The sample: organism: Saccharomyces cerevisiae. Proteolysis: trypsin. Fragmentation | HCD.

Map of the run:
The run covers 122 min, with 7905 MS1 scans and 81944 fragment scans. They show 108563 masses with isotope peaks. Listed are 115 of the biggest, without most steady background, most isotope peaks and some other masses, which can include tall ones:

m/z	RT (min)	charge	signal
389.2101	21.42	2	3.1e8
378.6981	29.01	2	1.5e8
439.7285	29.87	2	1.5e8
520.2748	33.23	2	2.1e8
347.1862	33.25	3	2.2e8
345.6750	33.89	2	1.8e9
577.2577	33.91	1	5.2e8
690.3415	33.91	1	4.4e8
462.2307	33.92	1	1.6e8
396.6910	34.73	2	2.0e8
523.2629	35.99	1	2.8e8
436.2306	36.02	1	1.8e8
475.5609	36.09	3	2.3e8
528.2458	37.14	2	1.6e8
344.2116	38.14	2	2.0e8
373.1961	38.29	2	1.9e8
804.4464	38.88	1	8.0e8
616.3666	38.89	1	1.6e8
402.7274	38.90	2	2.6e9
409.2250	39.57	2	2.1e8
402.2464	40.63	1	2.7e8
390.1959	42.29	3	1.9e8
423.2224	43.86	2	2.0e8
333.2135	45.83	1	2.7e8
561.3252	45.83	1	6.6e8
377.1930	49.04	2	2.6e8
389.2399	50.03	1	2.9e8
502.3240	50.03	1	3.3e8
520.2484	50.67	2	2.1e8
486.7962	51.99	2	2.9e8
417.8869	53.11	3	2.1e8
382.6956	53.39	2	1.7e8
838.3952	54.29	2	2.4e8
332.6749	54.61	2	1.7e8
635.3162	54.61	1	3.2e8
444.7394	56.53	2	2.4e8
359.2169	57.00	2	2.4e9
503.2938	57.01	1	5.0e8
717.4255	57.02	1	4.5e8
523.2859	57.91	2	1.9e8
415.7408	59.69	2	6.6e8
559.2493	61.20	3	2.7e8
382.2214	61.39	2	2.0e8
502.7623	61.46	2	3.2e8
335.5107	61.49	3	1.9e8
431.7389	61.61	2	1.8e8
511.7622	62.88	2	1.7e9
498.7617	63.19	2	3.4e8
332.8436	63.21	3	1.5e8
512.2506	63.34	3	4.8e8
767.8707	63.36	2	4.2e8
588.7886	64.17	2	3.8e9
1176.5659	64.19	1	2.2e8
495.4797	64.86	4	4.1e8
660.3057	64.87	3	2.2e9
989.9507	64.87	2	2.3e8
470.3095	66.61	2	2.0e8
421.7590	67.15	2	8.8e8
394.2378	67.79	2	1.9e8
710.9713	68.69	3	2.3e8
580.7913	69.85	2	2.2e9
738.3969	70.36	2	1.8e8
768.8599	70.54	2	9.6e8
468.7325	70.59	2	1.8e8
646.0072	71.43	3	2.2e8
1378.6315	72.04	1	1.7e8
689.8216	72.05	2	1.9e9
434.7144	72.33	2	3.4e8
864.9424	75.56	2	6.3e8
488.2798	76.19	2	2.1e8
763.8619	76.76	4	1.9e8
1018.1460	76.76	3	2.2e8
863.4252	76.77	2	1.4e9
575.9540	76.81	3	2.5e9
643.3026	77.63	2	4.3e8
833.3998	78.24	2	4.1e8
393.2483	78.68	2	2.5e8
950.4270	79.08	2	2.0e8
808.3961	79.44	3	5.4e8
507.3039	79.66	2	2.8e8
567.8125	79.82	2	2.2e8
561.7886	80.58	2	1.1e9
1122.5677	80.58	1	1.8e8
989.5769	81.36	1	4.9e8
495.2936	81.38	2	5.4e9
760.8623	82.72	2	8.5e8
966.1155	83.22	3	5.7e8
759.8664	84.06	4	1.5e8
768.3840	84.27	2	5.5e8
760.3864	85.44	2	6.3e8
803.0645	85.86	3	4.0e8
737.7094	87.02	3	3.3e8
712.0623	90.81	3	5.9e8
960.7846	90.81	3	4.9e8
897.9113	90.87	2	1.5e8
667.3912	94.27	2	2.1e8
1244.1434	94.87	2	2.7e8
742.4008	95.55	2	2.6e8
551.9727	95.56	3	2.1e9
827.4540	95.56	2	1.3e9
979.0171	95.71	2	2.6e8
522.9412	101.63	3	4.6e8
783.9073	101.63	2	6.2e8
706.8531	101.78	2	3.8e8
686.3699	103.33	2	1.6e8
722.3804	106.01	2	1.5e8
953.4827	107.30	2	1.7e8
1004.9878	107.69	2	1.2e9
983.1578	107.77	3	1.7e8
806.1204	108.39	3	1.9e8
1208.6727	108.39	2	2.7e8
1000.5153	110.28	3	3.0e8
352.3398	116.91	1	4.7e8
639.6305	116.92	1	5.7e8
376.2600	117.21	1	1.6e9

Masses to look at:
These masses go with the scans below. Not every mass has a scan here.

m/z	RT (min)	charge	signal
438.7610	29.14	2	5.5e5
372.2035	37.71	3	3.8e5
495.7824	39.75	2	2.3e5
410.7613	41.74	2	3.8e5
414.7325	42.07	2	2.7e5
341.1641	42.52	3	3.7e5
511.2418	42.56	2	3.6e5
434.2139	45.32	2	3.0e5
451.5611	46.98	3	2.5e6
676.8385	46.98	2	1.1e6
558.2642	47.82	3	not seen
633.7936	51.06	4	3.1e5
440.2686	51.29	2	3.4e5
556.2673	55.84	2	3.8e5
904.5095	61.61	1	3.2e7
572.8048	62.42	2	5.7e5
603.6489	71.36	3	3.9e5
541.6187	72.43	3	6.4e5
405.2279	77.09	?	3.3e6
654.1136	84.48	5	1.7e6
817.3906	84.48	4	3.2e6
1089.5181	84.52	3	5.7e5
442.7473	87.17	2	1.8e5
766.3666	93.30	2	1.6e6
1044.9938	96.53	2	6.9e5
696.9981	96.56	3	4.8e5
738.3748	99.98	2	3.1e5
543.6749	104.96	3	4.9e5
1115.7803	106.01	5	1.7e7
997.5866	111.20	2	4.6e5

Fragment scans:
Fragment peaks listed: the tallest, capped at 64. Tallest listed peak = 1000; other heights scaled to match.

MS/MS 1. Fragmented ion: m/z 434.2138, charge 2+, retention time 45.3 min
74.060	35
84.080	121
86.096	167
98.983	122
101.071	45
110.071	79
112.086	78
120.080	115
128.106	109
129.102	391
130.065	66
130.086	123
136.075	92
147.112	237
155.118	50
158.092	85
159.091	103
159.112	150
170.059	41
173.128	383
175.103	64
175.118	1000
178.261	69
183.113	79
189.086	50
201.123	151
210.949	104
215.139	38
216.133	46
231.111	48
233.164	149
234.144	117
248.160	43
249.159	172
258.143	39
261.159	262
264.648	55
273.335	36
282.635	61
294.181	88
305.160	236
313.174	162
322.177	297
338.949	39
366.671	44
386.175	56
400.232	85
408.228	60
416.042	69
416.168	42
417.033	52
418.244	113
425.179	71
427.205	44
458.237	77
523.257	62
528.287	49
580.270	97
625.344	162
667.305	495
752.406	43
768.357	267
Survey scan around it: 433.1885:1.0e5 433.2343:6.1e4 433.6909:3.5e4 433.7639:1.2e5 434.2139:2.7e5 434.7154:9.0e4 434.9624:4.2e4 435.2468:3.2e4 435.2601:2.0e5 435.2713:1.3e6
Ion assignments: 147.112: y1, 294.181: y2, 408.228: y3, 523.257: y4, 580.270: y5, 667.305: y6, 768.357: y7, 201.123: b2, 129.102: y1-H2O, 130.086: y1-NH3, 183.113: b2-H2O, 173.128: a2, 74.060: immonium T, 84.080: immonium K-NH3, 120.080: immonium F
Proposed peptide: VTSGDNFK
Conf.: 99%
Next best: -

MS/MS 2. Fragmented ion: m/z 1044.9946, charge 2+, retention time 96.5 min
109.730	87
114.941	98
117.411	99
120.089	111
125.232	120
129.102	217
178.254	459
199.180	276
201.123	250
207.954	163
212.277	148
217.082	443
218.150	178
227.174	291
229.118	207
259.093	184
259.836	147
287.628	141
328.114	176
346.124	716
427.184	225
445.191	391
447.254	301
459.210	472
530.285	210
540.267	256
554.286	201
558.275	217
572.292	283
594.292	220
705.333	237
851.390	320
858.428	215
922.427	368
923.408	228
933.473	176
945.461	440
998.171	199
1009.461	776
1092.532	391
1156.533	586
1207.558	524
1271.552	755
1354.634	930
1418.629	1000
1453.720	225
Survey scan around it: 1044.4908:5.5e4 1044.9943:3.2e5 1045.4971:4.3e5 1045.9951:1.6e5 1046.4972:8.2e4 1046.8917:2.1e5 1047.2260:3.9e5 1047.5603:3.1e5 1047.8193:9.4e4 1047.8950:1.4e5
Ion assignments: 218.150: y2, 447.254: y4, 594.292: y5, 851.390: y7, 922.427: y8, 1009.461: y9, 1156.533: y10, 1271.552: y11, 1418.629: y12, 227.174: b2, 572.292: b5, 933.473: b8, 129.102: y1-H2O, 201.123: y2-NH3, 705.333: y6-NH3, 858.428: y8-CH4SO, 945.461: y9-CH4SO, 1092.532: y10-CH4SO, 1207.558: y11-CH4SO, 1354.634: y12-CH4SO, 923.408: y16-NH3++, 554.286: b5-H2O, 199.180: a2, 217.082: int SE, 229.118: int EV, 259.093: int EE, 328.114: int SEE-H2O, 346.124: int SEE, 445.191: int SEEV, 459.210: int LSEE
Proposed peptide: LLSEEVFDFSAEQM[+15.9949]TQAK
Conf.: 99%
Next best: -

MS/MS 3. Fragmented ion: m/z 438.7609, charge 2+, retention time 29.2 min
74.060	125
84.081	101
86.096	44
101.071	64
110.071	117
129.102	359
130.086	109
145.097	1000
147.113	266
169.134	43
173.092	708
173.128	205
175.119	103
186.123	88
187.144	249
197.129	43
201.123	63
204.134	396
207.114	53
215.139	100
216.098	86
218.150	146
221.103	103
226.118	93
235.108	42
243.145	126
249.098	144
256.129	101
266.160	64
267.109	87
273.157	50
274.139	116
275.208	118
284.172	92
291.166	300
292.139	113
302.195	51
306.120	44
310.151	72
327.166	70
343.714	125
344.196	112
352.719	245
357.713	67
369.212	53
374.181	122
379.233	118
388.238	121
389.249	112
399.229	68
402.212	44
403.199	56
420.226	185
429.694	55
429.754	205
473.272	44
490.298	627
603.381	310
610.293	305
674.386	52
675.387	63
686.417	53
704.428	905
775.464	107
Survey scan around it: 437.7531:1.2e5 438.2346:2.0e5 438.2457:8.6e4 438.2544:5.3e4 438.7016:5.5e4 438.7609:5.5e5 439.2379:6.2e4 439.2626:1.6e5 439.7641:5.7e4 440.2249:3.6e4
Ion assignments: 147.113: y1, 275.208: y2, 389.249: y3, 490.298: y4, 603.381: y5, 302.195: y5++, 704.428: y6, 352.719: y6++, 775.464: y7, 388.238: y7++, 173.092: b2, 274.139: b3, 129.102: y1-H2O, 130.086: y1-NH3, 473.272: y4-NH3, 686.417: y6-H2O, 343.714: y6-H2O++, 379.233: y7-H2O++, 256.129: b3-H2O, 369.212: b4-H2O, 74.060: a1, 145.097: a2, 429.754: parent-H2O++, 187.144: int TI-CO, 197.129: int TI-H2O, 215.139: int TI, 216.098: int TN, 243.145: int NK, 84.081: immonium K-NH3, 86.096: immonium L/I
Proposed peptide: TATITNKK
Conf.: 99%
Next best: -

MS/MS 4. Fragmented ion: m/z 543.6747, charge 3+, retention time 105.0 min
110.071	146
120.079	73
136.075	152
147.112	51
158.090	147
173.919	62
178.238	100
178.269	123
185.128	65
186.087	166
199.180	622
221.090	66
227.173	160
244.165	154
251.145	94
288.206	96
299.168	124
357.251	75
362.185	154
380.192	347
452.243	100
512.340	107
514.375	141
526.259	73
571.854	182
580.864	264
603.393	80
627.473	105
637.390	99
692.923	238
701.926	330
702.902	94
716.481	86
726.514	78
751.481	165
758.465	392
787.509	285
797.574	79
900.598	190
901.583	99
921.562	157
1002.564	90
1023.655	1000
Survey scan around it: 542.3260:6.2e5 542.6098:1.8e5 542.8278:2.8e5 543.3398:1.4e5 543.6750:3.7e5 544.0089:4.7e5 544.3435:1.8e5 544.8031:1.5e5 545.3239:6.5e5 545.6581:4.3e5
Ion assignments: 288.206: y2, 514.375: y4, 726.514: y6, 797.574: y7, 1023.655: y9, 512.340: y9++, 580.864: y10++, 701.926: y12++, 758.465: y13++, 227.173: b2, 452.243: b8++, 1002.564: b9, 158.090: y1-NH3, 571.854: y10-H2O++, 692.923: y12-H2O++, 199.180: a2, 362.185: int EIH-H2O, 380.192: int EIH, 110.071: immonium H
Proposed peptide: LIEIHPEAVIILIR
Conf.: 99%
Next best: -

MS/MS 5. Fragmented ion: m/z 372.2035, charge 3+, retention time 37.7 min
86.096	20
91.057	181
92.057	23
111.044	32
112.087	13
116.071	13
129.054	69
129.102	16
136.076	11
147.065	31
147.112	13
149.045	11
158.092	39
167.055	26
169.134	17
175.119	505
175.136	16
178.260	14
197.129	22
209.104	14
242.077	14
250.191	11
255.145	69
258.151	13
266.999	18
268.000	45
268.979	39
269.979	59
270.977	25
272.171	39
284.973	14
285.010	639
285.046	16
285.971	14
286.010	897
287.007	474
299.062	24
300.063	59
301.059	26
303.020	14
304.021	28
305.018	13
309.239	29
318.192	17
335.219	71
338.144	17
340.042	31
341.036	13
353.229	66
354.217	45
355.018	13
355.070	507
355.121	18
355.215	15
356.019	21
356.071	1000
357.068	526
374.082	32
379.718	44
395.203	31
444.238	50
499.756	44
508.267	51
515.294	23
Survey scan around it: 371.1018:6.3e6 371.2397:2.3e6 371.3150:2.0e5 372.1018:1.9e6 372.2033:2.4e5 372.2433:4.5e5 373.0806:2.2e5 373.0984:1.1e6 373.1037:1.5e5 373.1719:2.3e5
Ion assignments: 175.119: y1, 515.294: y5, 258.151: y5++, 379.718: y7++, 444.238: y8++, 508.267: y9++, 158.092: y1-NH3, 499.756: y9-NH3++, 112.087: immonium R-NH3
Proposed peptide: VQESRPGSVR
Conf.: 90%
Next best: -

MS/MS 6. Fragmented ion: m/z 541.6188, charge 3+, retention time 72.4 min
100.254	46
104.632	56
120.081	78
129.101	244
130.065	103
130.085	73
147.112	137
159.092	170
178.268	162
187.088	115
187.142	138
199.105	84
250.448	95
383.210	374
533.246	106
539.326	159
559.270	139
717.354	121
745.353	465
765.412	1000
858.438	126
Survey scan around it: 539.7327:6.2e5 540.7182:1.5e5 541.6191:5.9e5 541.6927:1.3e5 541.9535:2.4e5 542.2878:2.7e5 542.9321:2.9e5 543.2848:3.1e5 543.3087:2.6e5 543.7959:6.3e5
Ion assignments: 147.112: y1, 539.326: y4, 765.412: y6, 383.210: y6++, 559.270: b5, 745.353: b6, 858.438: b7, 129.101: y1-H2O, 130.085: y1-NH3, 717.354: a6, 159.092: immonium W
Proposed peptide: KVDESWLPETYKK
Conf.: 90%
Next best: -

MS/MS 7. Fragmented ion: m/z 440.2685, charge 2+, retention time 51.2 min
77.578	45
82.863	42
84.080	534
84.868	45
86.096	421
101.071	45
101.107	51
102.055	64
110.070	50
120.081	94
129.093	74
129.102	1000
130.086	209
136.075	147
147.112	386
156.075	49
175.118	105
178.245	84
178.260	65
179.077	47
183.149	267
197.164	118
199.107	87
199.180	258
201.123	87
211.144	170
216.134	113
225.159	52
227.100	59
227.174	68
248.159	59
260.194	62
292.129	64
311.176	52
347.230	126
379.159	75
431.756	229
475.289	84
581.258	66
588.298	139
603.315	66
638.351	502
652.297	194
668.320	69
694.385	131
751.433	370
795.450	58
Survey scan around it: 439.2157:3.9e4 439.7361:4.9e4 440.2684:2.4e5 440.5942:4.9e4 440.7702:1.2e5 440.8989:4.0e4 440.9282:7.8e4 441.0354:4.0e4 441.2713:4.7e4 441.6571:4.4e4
Ion assignments: 147.112: y1, 260.194: y2, 347.230: y3, 475.289: y4, 638.351: y5, 751.433: y6, 129.102: y1-H2O, 130.086: y1-NH3, 225.159: b2-NH3, 603.315: b5-NH3, 101.107: a1, 431.756: parent-NH3++, 379.159: int YQS, 84.080: immonium K-NH3, 86.096: immonium L/I, 101.071: immonium Q, 136.075: immonium Y
Proposed peptide: KLYQSLK
Conf.: 99%
Next best: -

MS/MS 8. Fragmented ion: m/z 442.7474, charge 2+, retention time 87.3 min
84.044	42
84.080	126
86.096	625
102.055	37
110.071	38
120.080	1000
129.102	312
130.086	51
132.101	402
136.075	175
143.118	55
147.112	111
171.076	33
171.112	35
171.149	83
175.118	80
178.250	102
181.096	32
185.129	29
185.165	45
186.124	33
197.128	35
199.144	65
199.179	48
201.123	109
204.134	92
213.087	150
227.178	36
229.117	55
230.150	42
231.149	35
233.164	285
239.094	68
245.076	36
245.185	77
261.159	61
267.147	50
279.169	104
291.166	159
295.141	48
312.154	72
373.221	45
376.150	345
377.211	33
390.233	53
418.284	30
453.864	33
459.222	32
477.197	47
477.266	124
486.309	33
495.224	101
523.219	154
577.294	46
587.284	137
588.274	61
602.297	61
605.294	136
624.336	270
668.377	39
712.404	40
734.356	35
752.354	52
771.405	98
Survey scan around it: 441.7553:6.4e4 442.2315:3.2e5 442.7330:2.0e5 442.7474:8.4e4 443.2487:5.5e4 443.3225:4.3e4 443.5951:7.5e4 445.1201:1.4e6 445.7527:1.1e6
Ion assignments: 147.112: y1, 204.134: y2, 291.166: y3, 390.233: y4, 477.266: y5, 624.336: y6, 771.405: y7, 261.159: b2, 129.102: y1-H2O, 130.086: y1-NH3, 186.124: y2-H2O, 233.164: a2, 84.080: immonium K-NH3, 86.096: immonium L/I, 120.080: immonium F
Proposed peptide: LFFSVSGK
Conf.: 99%
Next best: -

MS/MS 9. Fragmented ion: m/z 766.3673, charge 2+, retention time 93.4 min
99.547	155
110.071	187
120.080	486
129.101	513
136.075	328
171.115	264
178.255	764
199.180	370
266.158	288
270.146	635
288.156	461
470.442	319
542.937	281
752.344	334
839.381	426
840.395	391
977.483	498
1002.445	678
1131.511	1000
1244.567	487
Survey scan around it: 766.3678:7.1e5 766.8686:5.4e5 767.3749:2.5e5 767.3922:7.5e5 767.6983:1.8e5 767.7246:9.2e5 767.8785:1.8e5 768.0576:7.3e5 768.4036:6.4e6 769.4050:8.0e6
Ion assignments: 752.344: y6, 839.381: y7, 1002.445: y8, 1131.511: y9, 1244.567: y10, 288.156: b3, 270.146: b3-H2O, 120.080: immonium F, 136.075: immonium Y
Proposed peptide: SSIIEYSSVFDER
Conf.: 90%
Next best: -

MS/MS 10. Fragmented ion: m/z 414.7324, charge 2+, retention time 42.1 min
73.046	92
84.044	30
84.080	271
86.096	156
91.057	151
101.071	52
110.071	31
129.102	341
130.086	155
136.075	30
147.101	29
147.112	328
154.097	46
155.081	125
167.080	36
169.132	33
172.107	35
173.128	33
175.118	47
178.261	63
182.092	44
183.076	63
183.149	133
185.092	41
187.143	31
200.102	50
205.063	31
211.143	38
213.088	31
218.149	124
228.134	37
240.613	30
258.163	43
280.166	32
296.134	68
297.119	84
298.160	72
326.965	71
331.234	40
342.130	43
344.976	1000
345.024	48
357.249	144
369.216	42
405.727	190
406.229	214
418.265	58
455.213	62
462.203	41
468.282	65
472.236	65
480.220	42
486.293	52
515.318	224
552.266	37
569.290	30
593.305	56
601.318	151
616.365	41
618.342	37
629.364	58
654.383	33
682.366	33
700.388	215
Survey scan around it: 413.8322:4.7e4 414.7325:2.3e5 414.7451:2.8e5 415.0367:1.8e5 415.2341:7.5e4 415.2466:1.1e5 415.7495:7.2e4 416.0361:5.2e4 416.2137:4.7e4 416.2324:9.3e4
Ion assignments: 147.112: y1, 218.149: y2, 331.234: y3, 418.265: y4, 515.318: y5, 258.163: y5++, 629.364: y6, 200.102: b2, 129.102: y1-H2O, 130.086: y1-NH3, 182.092: b2-H2O, 183.076: b2-NH3, 296.134: b3-H2O, 297.119: b3-NH3, 480.220: b5-H2O, 593.305: b6-H2O, 101.071: a1, 172.107: a2, 405.727: parent-H2O++, 369.216: int PSLA, 84.044: immonium Q-NH3, 84.080: immonium K-NH3, 86.096: immonium L/I
Proposed peptide: QANPSLAK
Conf.: 99%
Next best: -
Probable second peptide in the scan: KVDEPIK (2+), giving 357.249: y3, 472.236: b4, 486.293: y4, 569.290: b5, 601.318: y5, 700.388: y6

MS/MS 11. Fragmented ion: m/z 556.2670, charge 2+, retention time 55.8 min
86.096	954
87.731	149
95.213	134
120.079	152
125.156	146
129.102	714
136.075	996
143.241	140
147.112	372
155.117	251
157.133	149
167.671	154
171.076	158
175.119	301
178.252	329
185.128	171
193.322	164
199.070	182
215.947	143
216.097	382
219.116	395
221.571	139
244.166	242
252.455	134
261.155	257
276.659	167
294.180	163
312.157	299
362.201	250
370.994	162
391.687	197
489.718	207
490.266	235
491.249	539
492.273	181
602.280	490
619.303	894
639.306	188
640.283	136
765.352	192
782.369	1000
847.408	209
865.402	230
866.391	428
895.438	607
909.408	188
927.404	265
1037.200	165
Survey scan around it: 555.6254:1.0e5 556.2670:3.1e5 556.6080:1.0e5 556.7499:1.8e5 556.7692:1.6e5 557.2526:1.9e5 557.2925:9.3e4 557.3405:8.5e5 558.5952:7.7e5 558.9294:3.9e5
Ion assignments: 147.112: y1, 261.155: y2, 362.201: y3, 491.249: y4, 619.303: y5, 782.369: y6, 391.687: y6++, 129.102: y1-H2O, 602.280: y5-NH3, 199.070: b2-H2O, 312.157: b3-H2O, 216.097: int TN, 86.096: immonium L/I, 136.075: immonium Y
Proposed peptide: ESLYQETNK
Conf.: 99%
Next best: -

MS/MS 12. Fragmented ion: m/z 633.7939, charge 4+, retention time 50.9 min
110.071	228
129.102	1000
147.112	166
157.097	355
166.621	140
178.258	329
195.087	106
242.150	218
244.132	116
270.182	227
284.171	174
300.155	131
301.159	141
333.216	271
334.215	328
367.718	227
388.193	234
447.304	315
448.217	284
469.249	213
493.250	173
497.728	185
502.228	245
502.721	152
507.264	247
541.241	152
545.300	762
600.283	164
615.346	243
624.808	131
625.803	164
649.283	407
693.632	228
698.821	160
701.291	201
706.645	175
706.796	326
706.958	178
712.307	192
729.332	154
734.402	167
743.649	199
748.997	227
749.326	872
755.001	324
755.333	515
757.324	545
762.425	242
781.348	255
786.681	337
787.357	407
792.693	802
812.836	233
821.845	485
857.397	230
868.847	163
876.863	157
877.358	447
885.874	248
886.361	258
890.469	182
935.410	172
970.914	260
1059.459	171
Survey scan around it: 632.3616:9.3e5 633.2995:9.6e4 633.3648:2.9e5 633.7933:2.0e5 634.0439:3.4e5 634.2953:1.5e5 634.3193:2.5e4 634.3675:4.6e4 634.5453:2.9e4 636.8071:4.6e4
Ion assignments: 147.112: y1, 284.171: y2, 600.283: y5, 729.332: y6, 857.397: y7, 497.728: y8++, 541.241: y9++, 649.283: y11++, 706.796: y12++, 757.324: y13++, 821.845: y14++, 885.874: y15++, 935.410: y16++, 970.914: y17++, 712.307: y19+++, 755.001: y20+++, 792.693: y21+++, 157.097: b2, 270.182: b3, 762.425: b8, 890.469: b9, 812.836: y14-H2O++, 876.863: y15-H2O++, 877.358: y15-NH3++, 1059.459: y19-NH3++, 129.102: a2, 195.087: int GH, 242.150: int LQ, 110.071: immonium H, 755.333: y20+++ isotope
Proposed peptide: GVLQGHAVQETDDTSHQEAAC[+71.0371]HK
Conf.: 90%
Next best: -

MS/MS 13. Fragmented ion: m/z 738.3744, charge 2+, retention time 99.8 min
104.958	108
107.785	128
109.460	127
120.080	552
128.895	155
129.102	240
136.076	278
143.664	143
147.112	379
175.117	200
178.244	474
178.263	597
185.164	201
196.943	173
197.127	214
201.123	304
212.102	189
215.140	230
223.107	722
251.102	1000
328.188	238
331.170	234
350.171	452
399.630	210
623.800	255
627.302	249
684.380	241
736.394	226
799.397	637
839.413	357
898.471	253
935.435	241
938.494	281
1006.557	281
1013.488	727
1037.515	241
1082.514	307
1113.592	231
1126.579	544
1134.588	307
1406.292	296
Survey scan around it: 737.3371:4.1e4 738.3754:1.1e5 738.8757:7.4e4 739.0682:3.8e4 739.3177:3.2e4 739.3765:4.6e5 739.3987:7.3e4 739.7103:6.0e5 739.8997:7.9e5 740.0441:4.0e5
Ion assignments: 147.112: y1, 684.380: y6, 799.397: y7, 898.471: y8, 1013.488: y9, 1126.579: y10, 251.102: b2, 350.171: b3, 129.102: y1-H2O, 223.107: a2, 328.188: int VID, 120.080: immonium F, 136.076: immonium Y
Proposed peptide: SYVIDVN[+0.9840]GFSFVK
Conf.: 98%
Next best: -

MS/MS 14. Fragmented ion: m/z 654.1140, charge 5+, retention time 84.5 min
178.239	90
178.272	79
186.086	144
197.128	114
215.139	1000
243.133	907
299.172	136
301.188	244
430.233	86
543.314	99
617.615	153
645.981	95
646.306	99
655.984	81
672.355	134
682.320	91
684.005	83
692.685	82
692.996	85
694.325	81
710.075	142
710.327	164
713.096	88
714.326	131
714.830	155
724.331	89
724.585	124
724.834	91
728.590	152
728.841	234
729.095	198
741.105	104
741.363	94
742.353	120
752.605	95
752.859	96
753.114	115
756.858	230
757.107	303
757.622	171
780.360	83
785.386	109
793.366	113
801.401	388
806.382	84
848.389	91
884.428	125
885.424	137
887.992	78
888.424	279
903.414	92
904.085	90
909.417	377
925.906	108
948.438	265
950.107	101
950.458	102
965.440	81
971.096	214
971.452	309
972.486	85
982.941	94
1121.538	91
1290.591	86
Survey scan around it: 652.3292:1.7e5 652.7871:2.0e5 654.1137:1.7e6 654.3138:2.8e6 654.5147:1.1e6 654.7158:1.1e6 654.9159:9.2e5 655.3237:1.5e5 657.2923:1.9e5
Ion assignments: 301.188: y3, 430.233: y4, 543.314: y5, 672.355: y6, 801.401: y7, 948.438: y8, 1290.591: y11, 714.326: y12++, 806.382: y14++, 793.366: y20+++, 909.417: y23+++, 971.096: y25+++, 243.133: b2, 215.139: a2, 299.172: int LGQ, 714.830: y12++ isotope
Proposed peptide: LELGQGQYHSIEHYALHDNIM[+15.9949]EEIEGPK
Conf.: 90%
Next best: -

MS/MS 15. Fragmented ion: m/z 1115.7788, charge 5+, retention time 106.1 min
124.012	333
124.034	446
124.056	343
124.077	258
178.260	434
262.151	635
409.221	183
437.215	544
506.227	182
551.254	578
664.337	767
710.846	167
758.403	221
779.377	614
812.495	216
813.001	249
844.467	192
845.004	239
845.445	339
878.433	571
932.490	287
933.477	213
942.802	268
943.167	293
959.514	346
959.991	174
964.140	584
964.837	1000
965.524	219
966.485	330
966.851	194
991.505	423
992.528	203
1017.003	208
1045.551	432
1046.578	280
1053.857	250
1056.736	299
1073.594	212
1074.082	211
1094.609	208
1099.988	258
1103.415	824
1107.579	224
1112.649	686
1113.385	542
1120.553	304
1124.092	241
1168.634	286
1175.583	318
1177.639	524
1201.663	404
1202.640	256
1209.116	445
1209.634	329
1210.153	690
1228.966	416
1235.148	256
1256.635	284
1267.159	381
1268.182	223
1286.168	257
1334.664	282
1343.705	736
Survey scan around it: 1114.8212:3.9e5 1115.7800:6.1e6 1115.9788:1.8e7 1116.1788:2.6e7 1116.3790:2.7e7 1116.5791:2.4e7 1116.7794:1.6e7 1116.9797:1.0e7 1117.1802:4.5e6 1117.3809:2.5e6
Ion assignments: -
Proposed peptide: not identified

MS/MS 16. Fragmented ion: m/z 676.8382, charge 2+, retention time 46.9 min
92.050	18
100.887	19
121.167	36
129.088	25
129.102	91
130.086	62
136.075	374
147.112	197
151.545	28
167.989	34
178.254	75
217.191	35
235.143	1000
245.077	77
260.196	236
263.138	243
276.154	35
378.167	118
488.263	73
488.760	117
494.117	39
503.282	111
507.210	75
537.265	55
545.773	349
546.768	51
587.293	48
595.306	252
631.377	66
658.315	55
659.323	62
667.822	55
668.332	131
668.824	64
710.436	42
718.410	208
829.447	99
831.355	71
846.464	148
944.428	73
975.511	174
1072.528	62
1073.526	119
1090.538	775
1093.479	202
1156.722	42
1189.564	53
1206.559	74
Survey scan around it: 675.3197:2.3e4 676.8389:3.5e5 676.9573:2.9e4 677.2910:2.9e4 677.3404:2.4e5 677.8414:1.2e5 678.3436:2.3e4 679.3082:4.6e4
Ion assignments: 147.112: y1, 260.196: y2, 503.282: y4, 631.377: y5, 718.410: y6, 846.464: y7, 975.511: y8, 488.263: y8++, 1090.538: y9, 545.773: y9++, 595.306: y10++, 263.138: b2, 378.167: b3, 507.210: b4, 1093.479: b9, 1206.559: b10, 129.102: y1-H2O, 130.086: y1-NH3, 829.447: y7-NH3, 1072.528: y9-H2O, 537.265: y9-NH3++, 235.143: a2, 668.332: parent-NH3++, 245.077: int DE, 136.075: immonium Y
Proposed peptide: YVDEQSKNELK
Conf.: 99%
Next best: -

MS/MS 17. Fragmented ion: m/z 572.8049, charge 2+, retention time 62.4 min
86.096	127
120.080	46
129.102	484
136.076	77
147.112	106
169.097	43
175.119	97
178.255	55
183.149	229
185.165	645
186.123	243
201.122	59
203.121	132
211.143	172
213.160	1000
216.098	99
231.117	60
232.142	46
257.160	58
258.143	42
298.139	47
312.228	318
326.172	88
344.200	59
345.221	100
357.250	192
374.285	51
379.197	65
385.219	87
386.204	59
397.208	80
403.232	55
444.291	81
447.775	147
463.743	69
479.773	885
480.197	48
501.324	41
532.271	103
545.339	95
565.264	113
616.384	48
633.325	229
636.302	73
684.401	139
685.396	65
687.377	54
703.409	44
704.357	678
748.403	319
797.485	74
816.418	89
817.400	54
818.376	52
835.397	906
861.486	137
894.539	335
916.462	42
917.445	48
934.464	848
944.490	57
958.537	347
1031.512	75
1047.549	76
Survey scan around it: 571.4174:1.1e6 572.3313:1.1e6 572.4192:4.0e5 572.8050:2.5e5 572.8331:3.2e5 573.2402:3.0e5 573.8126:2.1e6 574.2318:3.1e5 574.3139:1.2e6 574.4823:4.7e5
Ion assignments: 147.112: y1, 357.250: y3, 687.377: y6, 344.200: y6++, 816.418: y7, 944.490: y8, 1031.512: y9, 201.122: b2, 129.102: y1-H2O, 463.743: y8-H2O++, 86.096: immonium L/I
Proposed peptide: LSQEC[+71.0371]GVPIK
Conf.: 90%
Next best: -

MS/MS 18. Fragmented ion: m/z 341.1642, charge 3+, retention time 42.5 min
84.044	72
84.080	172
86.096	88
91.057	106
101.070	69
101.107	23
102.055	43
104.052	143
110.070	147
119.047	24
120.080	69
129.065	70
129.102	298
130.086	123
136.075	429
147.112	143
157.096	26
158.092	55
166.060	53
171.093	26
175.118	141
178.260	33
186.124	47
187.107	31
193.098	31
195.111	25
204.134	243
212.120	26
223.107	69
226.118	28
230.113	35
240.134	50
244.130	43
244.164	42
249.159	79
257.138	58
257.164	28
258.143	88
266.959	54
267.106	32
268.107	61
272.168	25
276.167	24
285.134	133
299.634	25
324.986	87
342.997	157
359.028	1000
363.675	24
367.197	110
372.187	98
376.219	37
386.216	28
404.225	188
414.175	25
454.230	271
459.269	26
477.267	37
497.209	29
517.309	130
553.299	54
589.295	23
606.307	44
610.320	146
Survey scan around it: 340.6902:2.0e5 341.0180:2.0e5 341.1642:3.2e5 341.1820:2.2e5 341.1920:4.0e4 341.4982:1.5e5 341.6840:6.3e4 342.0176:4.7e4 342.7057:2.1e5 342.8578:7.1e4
Ion assignments: 147.112: y1, 376.219: y3, 477.267: y4, 606.307: y5, 372.187: y6++, 129.102: y1-H2O, 130.086: y1-NH3, 258.143: y2-NH3, 363.675: y6-NH3++, 84.044: immonium E-H2O, 84.080: immonium K-NH3, 101.070: immonium Q, 101.107: immonium K, 102.055: immonium E, 104.052: immonium M, 110.070: immonium H, 120.080: immonium F
Proposed peptide: MFHETTQK
Conf.: 99%
Next best: -

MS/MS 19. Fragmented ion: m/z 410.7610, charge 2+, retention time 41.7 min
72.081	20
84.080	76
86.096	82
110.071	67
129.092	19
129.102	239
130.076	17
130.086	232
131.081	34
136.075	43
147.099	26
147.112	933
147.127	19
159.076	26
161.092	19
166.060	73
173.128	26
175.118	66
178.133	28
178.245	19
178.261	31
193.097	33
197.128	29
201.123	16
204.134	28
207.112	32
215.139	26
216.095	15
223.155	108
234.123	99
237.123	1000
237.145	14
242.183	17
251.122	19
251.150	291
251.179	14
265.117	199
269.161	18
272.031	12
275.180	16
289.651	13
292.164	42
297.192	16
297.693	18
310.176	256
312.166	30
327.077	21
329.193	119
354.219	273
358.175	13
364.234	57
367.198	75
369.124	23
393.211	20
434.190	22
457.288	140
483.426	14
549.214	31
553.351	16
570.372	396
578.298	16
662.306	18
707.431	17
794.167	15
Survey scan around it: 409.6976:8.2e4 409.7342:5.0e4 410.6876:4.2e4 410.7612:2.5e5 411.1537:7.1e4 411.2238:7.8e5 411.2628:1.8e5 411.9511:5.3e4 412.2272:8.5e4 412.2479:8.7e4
Ion assignments: 175.118: y1, 329.193: y3, 457.288: y4, 570.372: y5, 707.431: y6, 354.219: y6++, 251.150: b2, 364.234: b3, 312.166: y3-NH3, 223.155: a2, 84.080: immonium K-NH3, 86.096: immonium L/I, 110.071: immonium H
Proposed peptide: LHLKPGR
Conf.: 80%
Next best: -

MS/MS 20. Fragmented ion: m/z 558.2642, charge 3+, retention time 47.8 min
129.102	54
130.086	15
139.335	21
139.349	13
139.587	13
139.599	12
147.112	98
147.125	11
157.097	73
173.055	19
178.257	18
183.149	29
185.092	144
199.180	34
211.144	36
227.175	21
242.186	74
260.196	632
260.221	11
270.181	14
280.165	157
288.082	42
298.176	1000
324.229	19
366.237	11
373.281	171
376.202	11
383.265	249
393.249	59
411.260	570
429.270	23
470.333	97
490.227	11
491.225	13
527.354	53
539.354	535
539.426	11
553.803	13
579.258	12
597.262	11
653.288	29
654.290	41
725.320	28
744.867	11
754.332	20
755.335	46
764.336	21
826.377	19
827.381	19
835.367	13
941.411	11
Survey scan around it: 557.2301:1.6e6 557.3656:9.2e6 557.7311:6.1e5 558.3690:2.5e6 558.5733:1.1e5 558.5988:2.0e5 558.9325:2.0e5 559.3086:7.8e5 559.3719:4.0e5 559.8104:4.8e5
Ion assignments: 147.112: y1, 579.258: y5, 764.336: y7, 835.367: y8, 597.262: b6, 725.320: b7, 129.102: y1-H2O, 130.086: y1-NH3, 755.335: b15-NH3++
Proposed peptide: VHSGSEQLANASEDTK
Conf.: 90%
Next best: -
Probable second peptide in the scan: DGDATYDEAR (2+), giving 173.055: b2, 288.082: b3, 490.227: y4, 653.288: y5, 754.332: y6

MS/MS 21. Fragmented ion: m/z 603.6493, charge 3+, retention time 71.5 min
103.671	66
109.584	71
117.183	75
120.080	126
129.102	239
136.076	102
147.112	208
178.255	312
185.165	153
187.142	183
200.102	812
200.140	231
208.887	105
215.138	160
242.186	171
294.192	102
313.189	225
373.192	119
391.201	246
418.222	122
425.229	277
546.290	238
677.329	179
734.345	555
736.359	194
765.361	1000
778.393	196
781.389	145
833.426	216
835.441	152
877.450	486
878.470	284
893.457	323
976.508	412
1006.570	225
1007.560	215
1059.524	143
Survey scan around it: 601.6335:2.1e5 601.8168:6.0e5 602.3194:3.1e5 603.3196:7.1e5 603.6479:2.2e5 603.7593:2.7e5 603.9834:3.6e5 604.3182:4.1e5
Ion assignments: 147.112: y1, 546.290: y5, 677.329: y6, 734.345: y7, 833.426: y8, 778.393: b9, 877.450: b10, 976.508: b11, 129.102: y1-H2O, 185.165: a2, 242.186: a3
Proposed peptide: LVGGHEGAGVVVGMGENVK
Conf.: 90%
Next best: -

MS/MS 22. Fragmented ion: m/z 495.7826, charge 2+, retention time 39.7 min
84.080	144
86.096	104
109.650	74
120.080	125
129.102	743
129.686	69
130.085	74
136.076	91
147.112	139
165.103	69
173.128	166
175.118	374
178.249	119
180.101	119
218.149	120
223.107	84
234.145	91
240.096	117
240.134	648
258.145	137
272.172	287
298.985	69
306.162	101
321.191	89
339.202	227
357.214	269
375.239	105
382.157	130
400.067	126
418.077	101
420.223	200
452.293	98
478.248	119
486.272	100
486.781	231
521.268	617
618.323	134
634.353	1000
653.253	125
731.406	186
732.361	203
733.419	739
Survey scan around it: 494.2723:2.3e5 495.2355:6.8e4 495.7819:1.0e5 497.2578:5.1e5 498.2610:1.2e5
Ion assignments: -
Proposed peptide: unidentified

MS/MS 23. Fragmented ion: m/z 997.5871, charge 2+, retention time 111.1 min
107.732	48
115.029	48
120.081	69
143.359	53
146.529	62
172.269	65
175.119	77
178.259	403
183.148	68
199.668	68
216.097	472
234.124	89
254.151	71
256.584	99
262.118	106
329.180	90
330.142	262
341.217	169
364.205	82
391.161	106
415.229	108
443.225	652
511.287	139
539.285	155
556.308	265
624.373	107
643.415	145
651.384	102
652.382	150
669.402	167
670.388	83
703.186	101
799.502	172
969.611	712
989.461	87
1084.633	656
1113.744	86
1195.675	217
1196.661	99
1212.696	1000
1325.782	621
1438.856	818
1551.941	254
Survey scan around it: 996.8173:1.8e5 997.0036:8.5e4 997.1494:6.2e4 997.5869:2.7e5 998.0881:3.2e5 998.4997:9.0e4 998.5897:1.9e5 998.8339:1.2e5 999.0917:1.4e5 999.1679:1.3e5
Ion assignments: -
Proposed peptide: no peptide assigned

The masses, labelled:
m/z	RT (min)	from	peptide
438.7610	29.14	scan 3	TATITNKK
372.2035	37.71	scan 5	VQESRPGSVR
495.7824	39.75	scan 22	unknown
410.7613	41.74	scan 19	LHLKPGR (uncertain)
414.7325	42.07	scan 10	QANPSLAK
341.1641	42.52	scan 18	MFHETTQK
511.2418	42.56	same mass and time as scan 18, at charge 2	MFHETTQK
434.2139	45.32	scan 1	VTSGDNFK
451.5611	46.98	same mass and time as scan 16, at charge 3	YVDEQSKNELK
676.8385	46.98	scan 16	YVDEQSKNELK
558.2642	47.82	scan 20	VHSGSEQLANASEDTK
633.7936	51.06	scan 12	GVLQGHAVQETDDTSHQEAAC[+71.0371]HK
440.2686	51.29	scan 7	KLYQSLK
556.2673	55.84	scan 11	ESLYQETNK
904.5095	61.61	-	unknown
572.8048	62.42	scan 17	LSQEC[+71.0371]GVPIK
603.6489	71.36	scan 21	LVGGHEGAGVVVGMGENVK
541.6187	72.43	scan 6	KVDESWLPETYKK
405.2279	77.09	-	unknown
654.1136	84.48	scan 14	LELGQGQYHSIEHYALHDNIM[+15.9949]EEIEGPK
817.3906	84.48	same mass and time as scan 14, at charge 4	LELGQGQYHSIEHYALHDNIM[+15.9949]EEIEGPK
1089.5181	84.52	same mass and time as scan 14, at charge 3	LELGQGQYHSIEHYALHDNIM[+15.9949]EEIEGPK
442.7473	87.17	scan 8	LFFSVSGK
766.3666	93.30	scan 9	SSIIEYSSVFDER
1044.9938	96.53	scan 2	LLSEEVFDFSAEQM[+15.9949]TQAK
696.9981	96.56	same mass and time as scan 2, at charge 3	LLSEEVFDFSAEQM[+15.9949]TQAK
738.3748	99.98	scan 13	SYVIDVN[+0.9840]GFSFVK
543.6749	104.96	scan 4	LIEIHPEAVIILIR
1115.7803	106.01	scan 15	unknown
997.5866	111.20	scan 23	unknown